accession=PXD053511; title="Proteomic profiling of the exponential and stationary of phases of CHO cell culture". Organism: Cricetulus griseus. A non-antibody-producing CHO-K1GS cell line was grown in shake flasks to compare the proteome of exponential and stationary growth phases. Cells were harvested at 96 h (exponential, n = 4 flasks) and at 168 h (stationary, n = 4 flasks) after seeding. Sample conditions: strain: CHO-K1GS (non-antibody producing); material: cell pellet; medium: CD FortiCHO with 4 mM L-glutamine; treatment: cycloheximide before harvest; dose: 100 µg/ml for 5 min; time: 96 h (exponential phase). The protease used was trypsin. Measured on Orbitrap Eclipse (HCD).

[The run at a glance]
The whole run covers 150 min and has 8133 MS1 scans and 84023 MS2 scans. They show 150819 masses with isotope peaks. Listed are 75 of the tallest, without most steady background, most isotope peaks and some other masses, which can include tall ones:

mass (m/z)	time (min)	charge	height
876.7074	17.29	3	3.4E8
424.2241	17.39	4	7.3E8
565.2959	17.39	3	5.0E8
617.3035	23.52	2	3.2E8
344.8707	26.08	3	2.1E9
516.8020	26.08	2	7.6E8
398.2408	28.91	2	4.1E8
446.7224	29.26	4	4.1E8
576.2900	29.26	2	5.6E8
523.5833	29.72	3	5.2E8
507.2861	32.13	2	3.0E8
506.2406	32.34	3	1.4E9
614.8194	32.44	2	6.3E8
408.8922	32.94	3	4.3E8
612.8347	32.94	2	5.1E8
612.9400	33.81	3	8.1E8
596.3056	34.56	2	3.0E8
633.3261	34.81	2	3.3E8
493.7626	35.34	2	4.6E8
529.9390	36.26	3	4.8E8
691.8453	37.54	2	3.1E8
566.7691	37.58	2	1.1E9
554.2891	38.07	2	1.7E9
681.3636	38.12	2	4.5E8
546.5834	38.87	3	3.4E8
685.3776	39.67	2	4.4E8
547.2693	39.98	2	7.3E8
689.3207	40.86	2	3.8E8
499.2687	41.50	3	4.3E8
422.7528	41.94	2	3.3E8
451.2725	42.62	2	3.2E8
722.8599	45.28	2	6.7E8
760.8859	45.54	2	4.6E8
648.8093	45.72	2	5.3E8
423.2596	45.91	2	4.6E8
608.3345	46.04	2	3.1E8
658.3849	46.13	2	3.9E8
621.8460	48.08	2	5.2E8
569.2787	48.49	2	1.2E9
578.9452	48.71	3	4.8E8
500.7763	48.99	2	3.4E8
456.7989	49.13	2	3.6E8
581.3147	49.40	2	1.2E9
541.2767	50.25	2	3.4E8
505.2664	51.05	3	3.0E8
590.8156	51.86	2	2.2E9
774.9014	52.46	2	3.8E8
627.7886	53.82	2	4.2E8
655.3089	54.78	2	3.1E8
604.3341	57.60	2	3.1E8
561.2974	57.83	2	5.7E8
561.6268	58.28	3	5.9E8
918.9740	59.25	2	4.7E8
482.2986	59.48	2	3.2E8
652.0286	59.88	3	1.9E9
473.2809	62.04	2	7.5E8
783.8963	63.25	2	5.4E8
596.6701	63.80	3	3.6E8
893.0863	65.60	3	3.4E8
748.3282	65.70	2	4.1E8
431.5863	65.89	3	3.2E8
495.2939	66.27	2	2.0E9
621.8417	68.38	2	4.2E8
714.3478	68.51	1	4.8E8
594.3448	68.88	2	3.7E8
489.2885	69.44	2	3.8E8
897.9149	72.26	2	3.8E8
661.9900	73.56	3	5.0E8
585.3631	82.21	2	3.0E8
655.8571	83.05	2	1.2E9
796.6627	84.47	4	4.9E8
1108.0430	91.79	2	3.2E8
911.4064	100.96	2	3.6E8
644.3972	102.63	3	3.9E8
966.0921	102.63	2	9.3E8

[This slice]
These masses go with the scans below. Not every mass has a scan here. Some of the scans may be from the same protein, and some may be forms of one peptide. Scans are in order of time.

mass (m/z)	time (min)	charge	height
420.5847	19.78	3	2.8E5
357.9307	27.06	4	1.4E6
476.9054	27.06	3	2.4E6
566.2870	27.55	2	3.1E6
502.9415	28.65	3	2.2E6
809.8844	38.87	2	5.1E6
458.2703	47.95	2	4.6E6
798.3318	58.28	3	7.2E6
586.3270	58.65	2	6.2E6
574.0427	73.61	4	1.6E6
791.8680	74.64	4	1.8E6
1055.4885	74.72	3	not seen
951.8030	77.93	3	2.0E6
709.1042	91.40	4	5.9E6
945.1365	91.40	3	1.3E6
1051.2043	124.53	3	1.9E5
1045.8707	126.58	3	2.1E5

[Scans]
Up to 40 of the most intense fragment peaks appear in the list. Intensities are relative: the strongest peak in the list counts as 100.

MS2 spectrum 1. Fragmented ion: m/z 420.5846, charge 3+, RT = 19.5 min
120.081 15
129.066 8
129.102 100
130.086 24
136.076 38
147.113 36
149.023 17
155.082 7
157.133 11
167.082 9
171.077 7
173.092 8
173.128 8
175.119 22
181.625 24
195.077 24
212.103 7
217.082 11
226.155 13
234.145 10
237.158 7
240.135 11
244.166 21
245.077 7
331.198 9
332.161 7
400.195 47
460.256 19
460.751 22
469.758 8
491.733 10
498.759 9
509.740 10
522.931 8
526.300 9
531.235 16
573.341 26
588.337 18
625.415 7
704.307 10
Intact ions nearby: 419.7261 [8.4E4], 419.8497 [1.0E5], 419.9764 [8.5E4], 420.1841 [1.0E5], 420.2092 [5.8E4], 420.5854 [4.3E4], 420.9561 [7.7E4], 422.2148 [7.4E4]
Best match: KPYAIVDTKPK - 0.99
Protein: NADH dehydrogenase [ubiquinone] 1 beta subcomplex subunit 6 (Ndufb6, A0A061IFB8)
Labelled peaks: 129.102 -> y1-18, 130.086 -> y1-17, 136.076 -> imm Y, 147.113 -> y1, 226.155 -> b2, 237.158 -> y4^2, 244.166 -> y2, 332.161 -> internal PYA, 460.256 -> b4, 573.341 -> b5, 588.337 -> y5

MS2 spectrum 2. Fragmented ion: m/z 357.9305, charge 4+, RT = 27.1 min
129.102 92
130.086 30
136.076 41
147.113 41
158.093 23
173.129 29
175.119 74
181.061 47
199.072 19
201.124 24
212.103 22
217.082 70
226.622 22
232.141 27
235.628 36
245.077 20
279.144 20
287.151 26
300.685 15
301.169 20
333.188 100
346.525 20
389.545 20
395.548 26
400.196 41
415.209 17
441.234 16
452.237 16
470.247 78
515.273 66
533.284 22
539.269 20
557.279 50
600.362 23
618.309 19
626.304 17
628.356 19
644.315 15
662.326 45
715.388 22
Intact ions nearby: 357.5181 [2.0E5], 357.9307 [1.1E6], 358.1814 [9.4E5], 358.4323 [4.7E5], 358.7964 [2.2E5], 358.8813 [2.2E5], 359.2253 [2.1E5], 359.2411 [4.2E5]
Best match: DEFRPNLSHTGR - 0.99
Protein: RING-type E3 ubiquitin-protein ligase PPIL2 (Ppil2, G3HFY4)
Labelled peaks: 158.093 -> y1-17, 173.129 -> internal LS-28, 175.119 -> y1, 201.124 -> internal LS, 212.103 -> internal PN, 217.082 -> a2, 226.622 -> y4-18^2, 232.141 -> y2, 235.628 -> y4^2, 245.077 -> b2, 279.144 -> y5^2, 333.188 -> y3, 346.525 -> y9^3, 395.548 -> y10^3, 441.234 -> y8^2, 452.237 -> y4-18, 470.247 -> y4, 515.273 -> internal FRPN, 539.269 -> y5-18, 557.279 -> y5

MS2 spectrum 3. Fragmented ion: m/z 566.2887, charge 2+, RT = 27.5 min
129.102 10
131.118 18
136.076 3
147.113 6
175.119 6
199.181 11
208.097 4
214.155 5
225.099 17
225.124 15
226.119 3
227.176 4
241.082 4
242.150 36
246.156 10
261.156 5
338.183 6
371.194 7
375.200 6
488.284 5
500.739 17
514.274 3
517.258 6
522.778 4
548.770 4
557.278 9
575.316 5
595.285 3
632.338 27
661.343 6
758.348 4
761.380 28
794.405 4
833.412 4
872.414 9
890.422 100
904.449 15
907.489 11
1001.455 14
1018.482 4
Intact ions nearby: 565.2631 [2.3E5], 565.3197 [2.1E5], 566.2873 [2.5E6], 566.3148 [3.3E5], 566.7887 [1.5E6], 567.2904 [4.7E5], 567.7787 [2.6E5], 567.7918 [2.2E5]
Best match: LQEEGSLEAR - 0.99
Protein: Coiled-coil domain containing 124 (Ccdc124, G3H4B6)
Labelled peaks: 175.119 -> y1, 214.155 -> a2, 225.124 -> b2-17, 242.150 -> b2, 246.156 -> y2, 371.194 -> b3, 375.200 -> y3, 488.284 -> y4, 500.739 -> y9-18^2, 557.278 -> prec-18^2, 575.316 -> y5, 632.338 -> y6, 761.380 -> y7, 872.414 -> y8-18, 890.422 -> y8, 1001.455 -> y9-17, 1018.482 -> y9

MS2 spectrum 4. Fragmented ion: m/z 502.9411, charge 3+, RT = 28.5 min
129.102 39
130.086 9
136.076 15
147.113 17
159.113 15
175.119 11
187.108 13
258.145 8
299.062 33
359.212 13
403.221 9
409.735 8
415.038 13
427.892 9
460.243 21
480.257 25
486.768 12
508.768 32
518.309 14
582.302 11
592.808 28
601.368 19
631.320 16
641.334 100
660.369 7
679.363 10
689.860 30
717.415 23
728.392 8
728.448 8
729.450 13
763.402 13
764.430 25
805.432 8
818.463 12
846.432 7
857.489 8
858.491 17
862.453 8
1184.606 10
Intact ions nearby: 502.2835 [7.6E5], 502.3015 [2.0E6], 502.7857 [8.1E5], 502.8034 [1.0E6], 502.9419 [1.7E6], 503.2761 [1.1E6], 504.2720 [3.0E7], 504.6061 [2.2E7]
Best match: KPPPDAHYVEVVR - 0.99
Protein: Glutathione S-transferase (H671_4g12947, A0A061I6A0)
Labelled peaks: 136.076 -> imm Y, 175.119 -> y1, 427.892 -> y11^3, 460.243 -> y12^3, 486.768 -> y8^2, 592.808 -> y10^2, 601.368 -> y5, 641.334 -> y11^2, 689.860 -> y12^2, 764.430 -> y6, 1184.606 -> y10

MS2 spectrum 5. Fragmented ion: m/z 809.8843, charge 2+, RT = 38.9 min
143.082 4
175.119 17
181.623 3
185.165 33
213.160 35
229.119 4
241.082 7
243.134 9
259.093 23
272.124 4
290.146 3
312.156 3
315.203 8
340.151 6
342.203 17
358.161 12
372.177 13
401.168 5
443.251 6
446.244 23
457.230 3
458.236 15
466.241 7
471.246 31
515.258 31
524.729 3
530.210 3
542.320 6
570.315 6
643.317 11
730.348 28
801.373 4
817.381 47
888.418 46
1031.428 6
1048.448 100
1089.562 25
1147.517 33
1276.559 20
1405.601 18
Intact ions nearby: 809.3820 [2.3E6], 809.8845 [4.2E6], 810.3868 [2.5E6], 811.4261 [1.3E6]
Best match: VLEEVC(cam)ASSQGPADR via the M+1 peak - 0.90
Protein: RRP12-like protein (I79_003416, G3GZW7)
Labelled peaks: 175.119 -> y1, 185.165 -> a2, 213.160 -> b2, 229.119 -> internal EV, 241.082 -> internal EE-18, 243.134 -> internal LE, 259.093 -> internal EE, 290.146 -> y2, 340.151 -> internal EEV-18, 342.203 -> b3, 358.161 -> internal EEV, 372.177 -> internal LEE, 443.251 -> a4, 458.236 -> y4, 471.246 -> b4, 515.258 -> y5, 524.729 -> y10^2, 542.320 -> a5, 570.315 -> b5, 643.317 -> y6, 730.348 -> b6, 817.381 -> y8, 888.418 -> b8, 1031.428 -> y10-17, 1048.448 -> y10, 1147.517 -> y11, 1276.559 -> y12, 1405.601 -> y13

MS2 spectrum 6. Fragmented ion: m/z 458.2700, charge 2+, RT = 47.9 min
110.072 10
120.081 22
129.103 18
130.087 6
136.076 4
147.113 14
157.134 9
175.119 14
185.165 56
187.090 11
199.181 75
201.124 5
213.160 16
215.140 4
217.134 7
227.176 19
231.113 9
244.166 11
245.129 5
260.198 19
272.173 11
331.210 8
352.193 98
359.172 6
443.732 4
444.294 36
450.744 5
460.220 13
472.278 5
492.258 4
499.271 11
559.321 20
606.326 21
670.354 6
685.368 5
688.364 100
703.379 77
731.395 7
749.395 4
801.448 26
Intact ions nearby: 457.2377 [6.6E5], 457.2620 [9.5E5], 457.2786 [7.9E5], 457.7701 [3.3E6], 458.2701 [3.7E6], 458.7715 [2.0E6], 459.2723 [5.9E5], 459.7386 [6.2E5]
Best match: VLPFNTPK - 0.95
Protein: Coiled-coil domain containing 124 (Ccdc124, G3H4B6)
Labelled peaks: 120.081 -> imm F, 129.103 -> y1-18, 130.087 -> y1-17, 147.113 -> y1, 185.165 -> a2, 213.160 -> b2, 217.134 -> internal PF-28, 244.166 -> y2, 245.129 -> internal PF, 352.193 -> y6^2, 359.172 -> internal PFN, 460.220 -> internal PFNT, 606.326 -> y5, 685.368 -> y6-18, 703.379 -> y6
Likely also present: IIEDLGVR [z=2] - 175.119 -> y1, 227.176 -> b2, 331.210 -> y3, 444.294 -> y4, 559.321 -> y5, 688.364 -> y6, 801.448 -> y7

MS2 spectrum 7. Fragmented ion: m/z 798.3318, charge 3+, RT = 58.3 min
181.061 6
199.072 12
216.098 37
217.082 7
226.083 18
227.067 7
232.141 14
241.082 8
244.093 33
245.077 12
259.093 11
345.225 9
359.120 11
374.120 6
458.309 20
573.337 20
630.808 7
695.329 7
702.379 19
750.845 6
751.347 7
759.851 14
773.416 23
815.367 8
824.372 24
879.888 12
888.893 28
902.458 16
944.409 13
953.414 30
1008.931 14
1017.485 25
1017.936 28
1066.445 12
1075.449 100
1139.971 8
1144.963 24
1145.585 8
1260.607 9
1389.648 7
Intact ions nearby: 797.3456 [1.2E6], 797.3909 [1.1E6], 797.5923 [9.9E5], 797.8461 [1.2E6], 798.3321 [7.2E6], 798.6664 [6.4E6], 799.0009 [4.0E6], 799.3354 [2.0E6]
Best match: NEDEEEEEEDKDEAEDLLGR - 0.99
Protein: FACT complex subunit (Supt16h, A0A8C2M120)
Labelled peaks: 216.098 -> a2, 217.082 -> internal ED-28, 226.083 -> b2-18, 227.067 -> b2-17, 232.141 -> y2, 241.082 -> internal EE-18, 244.093 -> b2, 245.077 -> internal ED, 259.093 -> internal EE, 345.225 -> y3, 359.120 -> b3, 374.120 -> internal EDE, 458.309 -> y4, 573.337 -> y5, 630.808 -> y11^2, 695.329 -> y12^2, 702.379 -> y6, 750.845 -> y13-18^2, 751.347 -> y13-18^2 13C, 759.851 -> y13^2, 773.416 -> y7, 815.367 -> y14-18^2, 824.372 -> y14^2, 879.888 -> y15-18^2, 888.893 -> y15^2, 902.458 -> y8, 944.409 -> y16-18^2, 953.414 -> y16^2, 1008.931 -> y17-18^2, 1017.485 -> y9, 1017.936 -> y17^2, 1066.445 -> y18-18^2, 1075.449 -> y18^2, 1139.971 -> y19^2, 1145.585 -> y10, 1260.607 -> y11, 1389.648 -> y12

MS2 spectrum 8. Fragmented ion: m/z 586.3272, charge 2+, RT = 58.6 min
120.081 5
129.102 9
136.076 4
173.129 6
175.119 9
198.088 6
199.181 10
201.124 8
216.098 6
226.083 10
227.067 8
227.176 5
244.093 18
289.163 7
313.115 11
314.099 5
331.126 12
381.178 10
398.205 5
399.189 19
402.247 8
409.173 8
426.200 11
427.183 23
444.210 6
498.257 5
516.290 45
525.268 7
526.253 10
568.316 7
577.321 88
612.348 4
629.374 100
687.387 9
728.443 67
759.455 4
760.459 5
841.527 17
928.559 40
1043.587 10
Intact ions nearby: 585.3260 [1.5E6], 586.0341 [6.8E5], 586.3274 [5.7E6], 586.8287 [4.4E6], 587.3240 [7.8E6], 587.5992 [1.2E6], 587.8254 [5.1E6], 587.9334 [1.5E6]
Best match: QDSLVINLNR - 0.99
Protein: FACT complex subunit (Supt16h, A0A8C2M120)
Labelled peaks: 173.129 -> internal SL-28, 175.119 -> y1, 201.124 -> internal SL, 216.098 -> a2, 226.083 -> b2-18, 227.067 -> b2-17, 244.093 -> b2, 289.163 -> y2, 313.115 -> b3-18, 314.099 -> b3-17, 331.126 -> b3, 402.247 -> y3, 426.200 -> b4-18, 427.183 -> b4-17, 444.210 -> b4, 516.290 -> y4, 525.268 -> b5-18, 526.253 -> b5-17, 577.321 -> prec-18^2, 612.348 -> y5-17, 629.374 -> y5, 728.443 -> y6, 841.527 -> y7, 928.559 -> y8, 1043.587 -> y9

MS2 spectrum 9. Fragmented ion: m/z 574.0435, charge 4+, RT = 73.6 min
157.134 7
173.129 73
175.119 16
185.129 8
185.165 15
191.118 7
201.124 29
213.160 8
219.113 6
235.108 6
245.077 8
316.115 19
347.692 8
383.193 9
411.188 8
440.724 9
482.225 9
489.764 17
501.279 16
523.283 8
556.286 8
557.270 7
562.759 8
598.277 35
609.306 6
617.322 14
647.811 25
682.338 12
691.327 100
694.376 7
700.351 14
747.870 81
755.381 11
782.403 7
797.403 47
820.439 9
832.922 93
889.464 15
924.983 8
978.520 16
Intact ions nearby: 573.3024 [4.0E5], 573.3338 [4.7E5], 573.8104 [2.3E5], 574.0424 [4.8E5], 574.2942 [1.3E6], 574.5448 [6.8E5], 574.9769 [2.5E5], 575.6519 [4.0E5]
Best match: TVEDAIAVLSVAEDADRHPER - 0.99
Protein: Coiled-coil domain containing 124 (Ccdc124, G3H4B6)
Labelled peaks: 157.134 -> internal AI-28, 173.129 -> a2, 175.119 -> y1, 185.129 -> internal AI, 185.165 -> internal VL-28, 201.124 -> b2, 213.160 -> internal VL, 245.077 -> internal ED, 316.115 -> internal EDA, 347.692 -> y5^2, 440.724 -> y7^2, 562.759 -> y9^2, 598.277 -> y10^2, 647.811 -> y11^2, 682.338 -> b7-18, 691.327 -> y12^2, 694.376 -> y5, 700.351 -> b7, 747.870 -> y13^2, 797.403 -> y14^2, 832.922 -> y15^2, 889.464 -> y16^2, 924.983 -> y17^2

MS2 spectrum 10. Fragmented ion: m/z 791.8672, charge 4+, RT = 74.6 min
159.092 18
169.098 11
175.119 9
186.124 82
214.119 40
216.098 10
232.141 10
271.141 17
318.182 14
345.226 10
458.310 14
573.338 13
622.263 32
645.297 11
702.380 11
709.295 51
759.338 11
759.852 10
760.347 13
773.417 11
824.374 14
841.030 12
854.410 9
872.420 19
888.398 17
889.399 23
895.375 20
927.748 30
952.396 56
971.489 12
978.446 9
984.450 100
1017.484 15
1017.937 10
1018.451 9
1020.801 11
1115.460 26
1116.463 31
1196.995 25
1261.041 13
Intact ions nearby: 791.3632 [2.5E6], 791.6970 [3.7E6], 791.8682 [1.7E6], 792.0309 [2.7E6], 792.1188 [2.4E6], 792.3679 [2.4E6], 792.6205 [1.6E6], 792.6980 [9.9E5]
Relative to scan 7, the neutral mass is about 771.47 Da heavier. The peaks in common include scan 7's y4, y5, y6, y7, y9, y13^2, y14^2 and y17^2.
Best match: NVGIFLKNEDEEEEEEDKDEAEDLLGR - 0.99
Protein: FACT complex subunit (Supt16h, A0A8C2M120)
Labelled peaks: 175.119 -> y1, 186.124 -> a2, 214.119 -> b2, 232.141 -> y2, 271.141 -> b3, 318.182 -> internal GIF, 345.226 -> y3, 458.310 -> y4, 573.338 -> y5, 702.380 -> y6, 759.852 -> y13^2, 760.347 -> y13^2 13C, 773.417 -> y7, 824.374 -> y14^2, 841.030 -> y21^3, 888.398 -> b15^2, 927.748 -> y23^3, 978.446 -> b25^3, 984.450 -> y25^3, 1017.484 -> y9, 1017.937 -> y17^2, 1196.995 -> y20^2, 1261.041 -> y21^2
Likely also present: LTESPC(cam)ALVASQYGWSGNM(ox)ER [z=3] - 622.263 -> y5, 709.295 -> y6, 759.338 -> b7, 872.420 -> b8, 895.375 -> y7, 952.396 -> y8, 971.489 -> b9, 1115.460 -> y9

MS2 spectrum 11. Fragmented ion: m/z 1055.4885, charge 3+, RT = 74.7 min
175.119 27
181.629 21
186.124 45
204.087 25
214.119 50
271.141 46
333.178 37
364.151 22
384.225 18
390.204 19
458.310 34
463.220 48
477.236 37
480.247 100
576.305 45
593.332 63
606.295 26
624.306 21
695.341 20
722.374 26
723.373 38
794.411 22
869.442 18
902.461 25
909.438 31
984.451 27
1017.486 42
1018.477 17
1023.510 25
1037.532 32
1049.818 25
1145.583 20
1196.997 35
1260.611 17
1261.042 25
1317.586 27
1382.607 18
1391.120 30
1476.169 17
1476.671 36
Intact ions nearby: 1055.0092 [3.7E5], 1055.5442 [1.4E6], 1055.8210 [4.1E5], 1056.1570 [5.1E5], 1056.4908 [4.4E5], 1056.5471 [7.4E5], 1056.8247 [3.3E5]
Same neutral mass as scan 10, in a different charge state and at about the same time. Recurring here: scan 10's b2, b3, y1, y4, y9, y20^2, y21^2 and y25^3.
Best match: NVGIFLKNEDEEEEEEDKDEAEDLLGR - 0.99
Protein: FACT complex subunit (Supt16h, A0A8C2M120)
Labelled peaks: 175.119 -> y1, 186.124 -> a2, 214.119 -> b2, 271.141 -> b3, 384.225 -> b4, 458.310 -> y4, 902.461 -> y8, 984.451 -> y25^3, 1017.486 -> y9, 1049.818 -> prec-17^3, 1145.583 -> y10, 1196.997 -> y20^2, 1260.611 -> y11, 1261.042 -> y21^2, 1317.586 -> y22^2, 1382.607 -> y23-17^2, 1391.120 -> y23^2, 1476.169 -> y25^2, 1476.671 -> y25^2 13C

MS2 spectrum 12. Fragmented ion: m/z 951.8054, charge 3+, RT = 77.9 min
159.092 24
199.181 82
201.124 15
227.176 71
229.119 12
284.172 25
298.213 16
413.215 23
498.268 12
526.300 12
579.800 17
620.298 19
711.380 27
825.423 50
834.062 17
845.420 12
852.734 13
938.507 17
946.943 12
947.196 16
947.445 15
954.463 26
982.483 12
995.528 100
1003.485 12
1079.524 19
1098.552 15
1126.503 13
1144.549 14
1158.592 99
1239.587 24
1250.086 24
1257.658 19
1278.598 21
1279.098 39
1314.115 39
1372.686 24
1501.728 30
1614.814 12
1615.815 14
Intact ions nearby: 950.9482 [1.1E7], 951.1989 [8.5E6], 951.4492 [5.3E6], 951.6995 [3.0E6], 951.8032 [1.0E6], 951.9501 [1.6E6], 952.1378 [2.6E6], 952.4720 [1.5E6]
Best match: ILAGPDETNAQEIEDVYGLNGQIEHK - 0.99
Protein: Lipid droplet-associated hydrolase (I79_008571, G3HDI7)
Labelled peaks: 199.181 -> a2, 227.176 -> b2, 284.172 -> y2, 298.213 -> b3, 413.215 -> y3, 498.268 -> y9^2, 526.300 -> y4, 579.800 -> y10^2, 711.380 -> y6, 825.423 -> y7, 852.734 -> y23^3, 938.507 -> y8, 982.483 -> b10, 995.528 -> y9, 1079.524 -> y19^2, 1158.592 -> y10, 1239.587 -> b12, 1250.086 -> y22^2, 1257.658 -> y11, 1278.598 -> y23^2, 1279.098 -> y23^2 13C, 1314.115 -> y24^2, 1372.686 -> y12, 1501.728 -> y13, 1614.814 -> y14, 1615.815 -> y14 13C

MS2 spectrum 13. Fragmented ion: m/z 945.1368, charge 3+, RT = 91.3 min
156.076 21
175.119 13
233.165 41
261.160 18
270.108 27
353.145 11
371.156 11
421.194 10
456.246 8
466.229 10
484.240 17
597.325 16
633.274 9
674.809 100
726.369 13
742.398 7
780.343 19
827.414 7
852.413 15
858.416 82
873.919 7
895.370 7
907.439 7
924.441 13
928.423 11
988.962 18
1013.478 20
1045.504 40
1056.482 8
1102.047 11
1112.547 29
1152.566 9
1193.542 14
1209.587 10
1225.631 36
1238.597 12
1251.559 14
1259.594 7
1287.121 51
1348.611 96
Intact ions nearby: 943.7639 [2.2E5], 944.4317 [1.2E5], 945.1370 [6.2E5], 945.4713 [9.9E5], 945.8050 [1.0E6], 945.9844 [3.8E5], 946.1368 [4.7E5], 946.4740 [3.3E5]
Best match: IFPGDTILETGEVIPPMKDFPDQHH - 0.99
Protein: NADH dehydrogenase [ubiquinone] 1 beta subcomplex subunit 6 (Ndufb6, A0A061IFB8)
Labelled peaks: 156.076 -> y1, 233.165 -> a2, 261.160 -> b2, 270.108 -> internal PGD, 371.156 -> internal PGDT, 421.194 -> y3, 484.240 -> internal PGDTI, 597.325 -> internal PGDTIL, 633.274 -> y5, 674.809 -> y11^2, 780.343 -> y6, 858.416 -> y23^3, 873.919 -> y15^2, 895.370 -> y7, 907.439 -> y24^3, 924.441 -> y16^2, 988.962 -> y17^2, 1045.504 -> y18^2, 1102.047 -> y19^2, 1152.566 -> y20^2, 1238.597 -> y22^2, 1251.559 -> y10, 1287.121 -> y23^2, 1348.611 -> y11

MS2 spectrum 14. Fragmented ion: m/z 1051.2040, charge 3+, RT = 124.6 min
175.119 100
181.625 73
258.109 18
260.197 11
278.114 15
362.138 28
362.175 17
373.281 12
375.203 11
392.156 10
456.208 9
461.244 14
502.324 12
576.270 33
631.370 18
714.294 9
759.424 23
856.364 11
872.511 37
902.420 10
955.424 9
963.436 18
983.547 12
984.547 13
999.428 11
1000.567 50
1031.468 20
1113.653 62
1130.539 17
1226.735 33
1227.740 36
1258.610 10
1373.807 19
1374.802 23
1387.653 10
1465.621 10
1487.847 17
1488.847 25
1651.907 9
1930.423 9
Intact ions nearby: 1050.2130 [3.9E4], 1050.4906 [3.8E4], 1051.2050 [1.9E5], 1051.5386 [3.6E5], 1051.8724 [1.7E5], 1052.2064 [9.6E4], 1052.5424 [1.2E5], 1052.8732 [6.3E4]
Best match: TLM(ox)VDPTQEVQENYNFLLQLQEELLK - 0.99
Protein: FACT complex subunit (Supt16h, A0A8C2M120)
Labelled peaks: 258.109 -> internal QE, 260.197 -> y2, 278.114 -> internal NY, 362.138 -> internal M(ox)VD, 362.175 -> b3, 373.281 -> y3, 375.203 -> internal NFL, 392.156 -> internal NYN, 456.208 -> internal PTQE, 461.244 -> b4, 502.324 -> y4, 576.270 -> b5, 631.370 -> y5, 759.424 -> y6, 872.511 -> y7, 902.420 -> b8, 983.547 -> y8-17, 984.547 -> y8-17 13C, 1000.567 -> y8, 1031.468 -> b9, 1113.653 -> y9, 1130.539 -> b10, 1226.735 -> y10, 1227.740 -> y10 13C, 1258.610 -> b11, 1373.807 -> y11, 1374.802 -> y11 13C, 1387.653 -> b12, 1487.847 -> y12, 1488.847 -> y12 13C

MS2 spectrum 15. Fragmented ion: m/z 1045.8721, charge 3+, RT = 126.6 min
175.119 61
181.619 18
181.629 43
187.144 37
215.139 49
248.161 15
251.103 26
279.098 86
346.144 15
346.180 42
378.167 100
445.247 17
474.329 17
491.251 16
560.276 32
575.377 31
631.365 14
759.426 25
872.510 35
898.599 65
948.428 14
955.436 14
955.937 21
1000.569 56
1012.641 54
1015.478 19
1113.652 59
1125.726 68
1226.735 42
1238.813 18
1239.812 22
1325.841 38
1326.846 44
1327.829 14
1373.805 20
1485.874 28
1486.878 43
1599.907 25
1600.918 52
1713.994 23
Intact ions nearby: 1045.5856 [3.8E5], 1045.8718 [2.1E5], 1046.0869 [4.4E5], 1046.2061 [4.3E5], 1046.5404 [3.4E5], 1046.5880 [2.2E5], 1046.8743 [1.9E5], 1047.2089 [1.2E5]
Compared with scan 14, the neutral mass is about 16.00 Da lighter. The peaks in common include scan 14's y5, y6, y7, y8, y9, y10 and y11. Shifted by that mass: scan 14's b3 to 346.180, b4 to 445.247, b5 to 560.276, b9 to 1015.478.
Best match: TLMVDPTQEVQENYNFLLQLQEELLK - 0.99
Protein: FACT complex subunit (Supt16h, A0A8C2M120)
Labelled peaks: 187.144 -> y3^2, 215.139 -> b2, 346.144 -> internal MVD, 346.180 -> b3, 445.247 -> b4, 560.276 -> b5, 631.365 -> y5, 759.426 -> y6, 872.510 -> y7, 1000.569 -> y8, 1015.478 -> b9, 1113.652 -> y9, 1226.735 -> y10, 1373.805 -> y11
Likely also present: DYVLNC(cam)SILNPLLTLLTK [z=2] - 248.161 -> y2, 279.098 -> b2, 378.167 -> b3, 474.329 -> y4, 491.251 -> b4, 575.377 -> y5, 898.599 -> y8, 1012.641 -> y9, 1125.726 -> y10, 1238.813 -> y11, 1325.841 -> y12, 1485.874 -> y13, 1599.907 -> y14

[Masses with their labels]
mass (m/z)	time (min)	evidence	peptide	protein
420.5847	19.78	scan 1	KPYAIVDTKPK	Ndufb6
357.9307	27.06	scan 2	DEFRPNLSHTGR	Ppil2
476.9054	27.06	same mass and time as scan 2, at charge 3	DEFRPNLSHTGR	Ppil2
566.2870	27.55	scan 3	LQEEGSLEAR	Ccdc124
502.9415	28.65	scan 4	KPPPDAHYVEVVR	Glutathione S-transferase (A0A061I6A0)
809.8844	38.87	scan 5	VLEEVC(cam)ASSQGPADR via the M+1 peak	RRP12-like protein (G3GZW7)
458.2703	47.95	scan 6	VLPFNTPK	Ccdc124
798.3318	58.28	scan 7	NEDEEEEEEDKDEAEDLLGR	Supt16h
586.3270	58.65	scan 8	QDSLVINLNR	Supt16h
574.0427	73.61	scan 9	TVEDAIAVLSVAEDADRHPER	Ccdc124
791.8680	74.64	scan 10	NVGIFLKNEDEEEEEEDKDEAEDLLGR	Supt16h
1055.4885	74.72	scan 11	NVGIFLKNEDEEEEEEDKDEAEDLLGR	Supt16h
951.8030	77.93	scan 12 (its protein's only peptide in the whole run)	ILAGPDETNAQEIEDVYGLNGQIEHK	Lipid droplet-associated hydrolase (G3HDI7) (rests on one peptide)
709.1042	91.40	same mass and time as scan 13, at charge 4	IFPGDTILETGEVIPPMKDFPDQHH	Ndufb6
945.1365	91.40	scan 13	IFPGDTILETGEVIPPMKDFPDQHH	Ndufb6
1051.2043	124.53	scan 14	TLM(ox)VDPTQEVQENYNFLLQLQEELLK	Supt16h
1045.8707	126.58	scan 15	TLMVDPTQEVQENYNFLLQLQEELLK	Supt16h

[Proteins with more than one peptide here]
- Scans 1 and 13: 2 peptides of NADH dehydrogenase [ubiquinone] 1 beta subcomplex subunit 6 (Ndufb6, A0A061IFB8). These scans cover residues 93-128 of its 128 residues.
- Scans 3, 6 and 9: 3 peptides of Coiled-coil domain containing 124 (Ccdc124, G3H4B6). These scans cover residues 131-161 and 210-217 of its 217 residues.
- Scans 7, 8, 10, 11, 14 and 15: 4 peptides of FACT complex subunit (Supt16h, A0A8C2M120). These scans cover residues 289-314, 427-453 and 648-657 of its 1047 residues.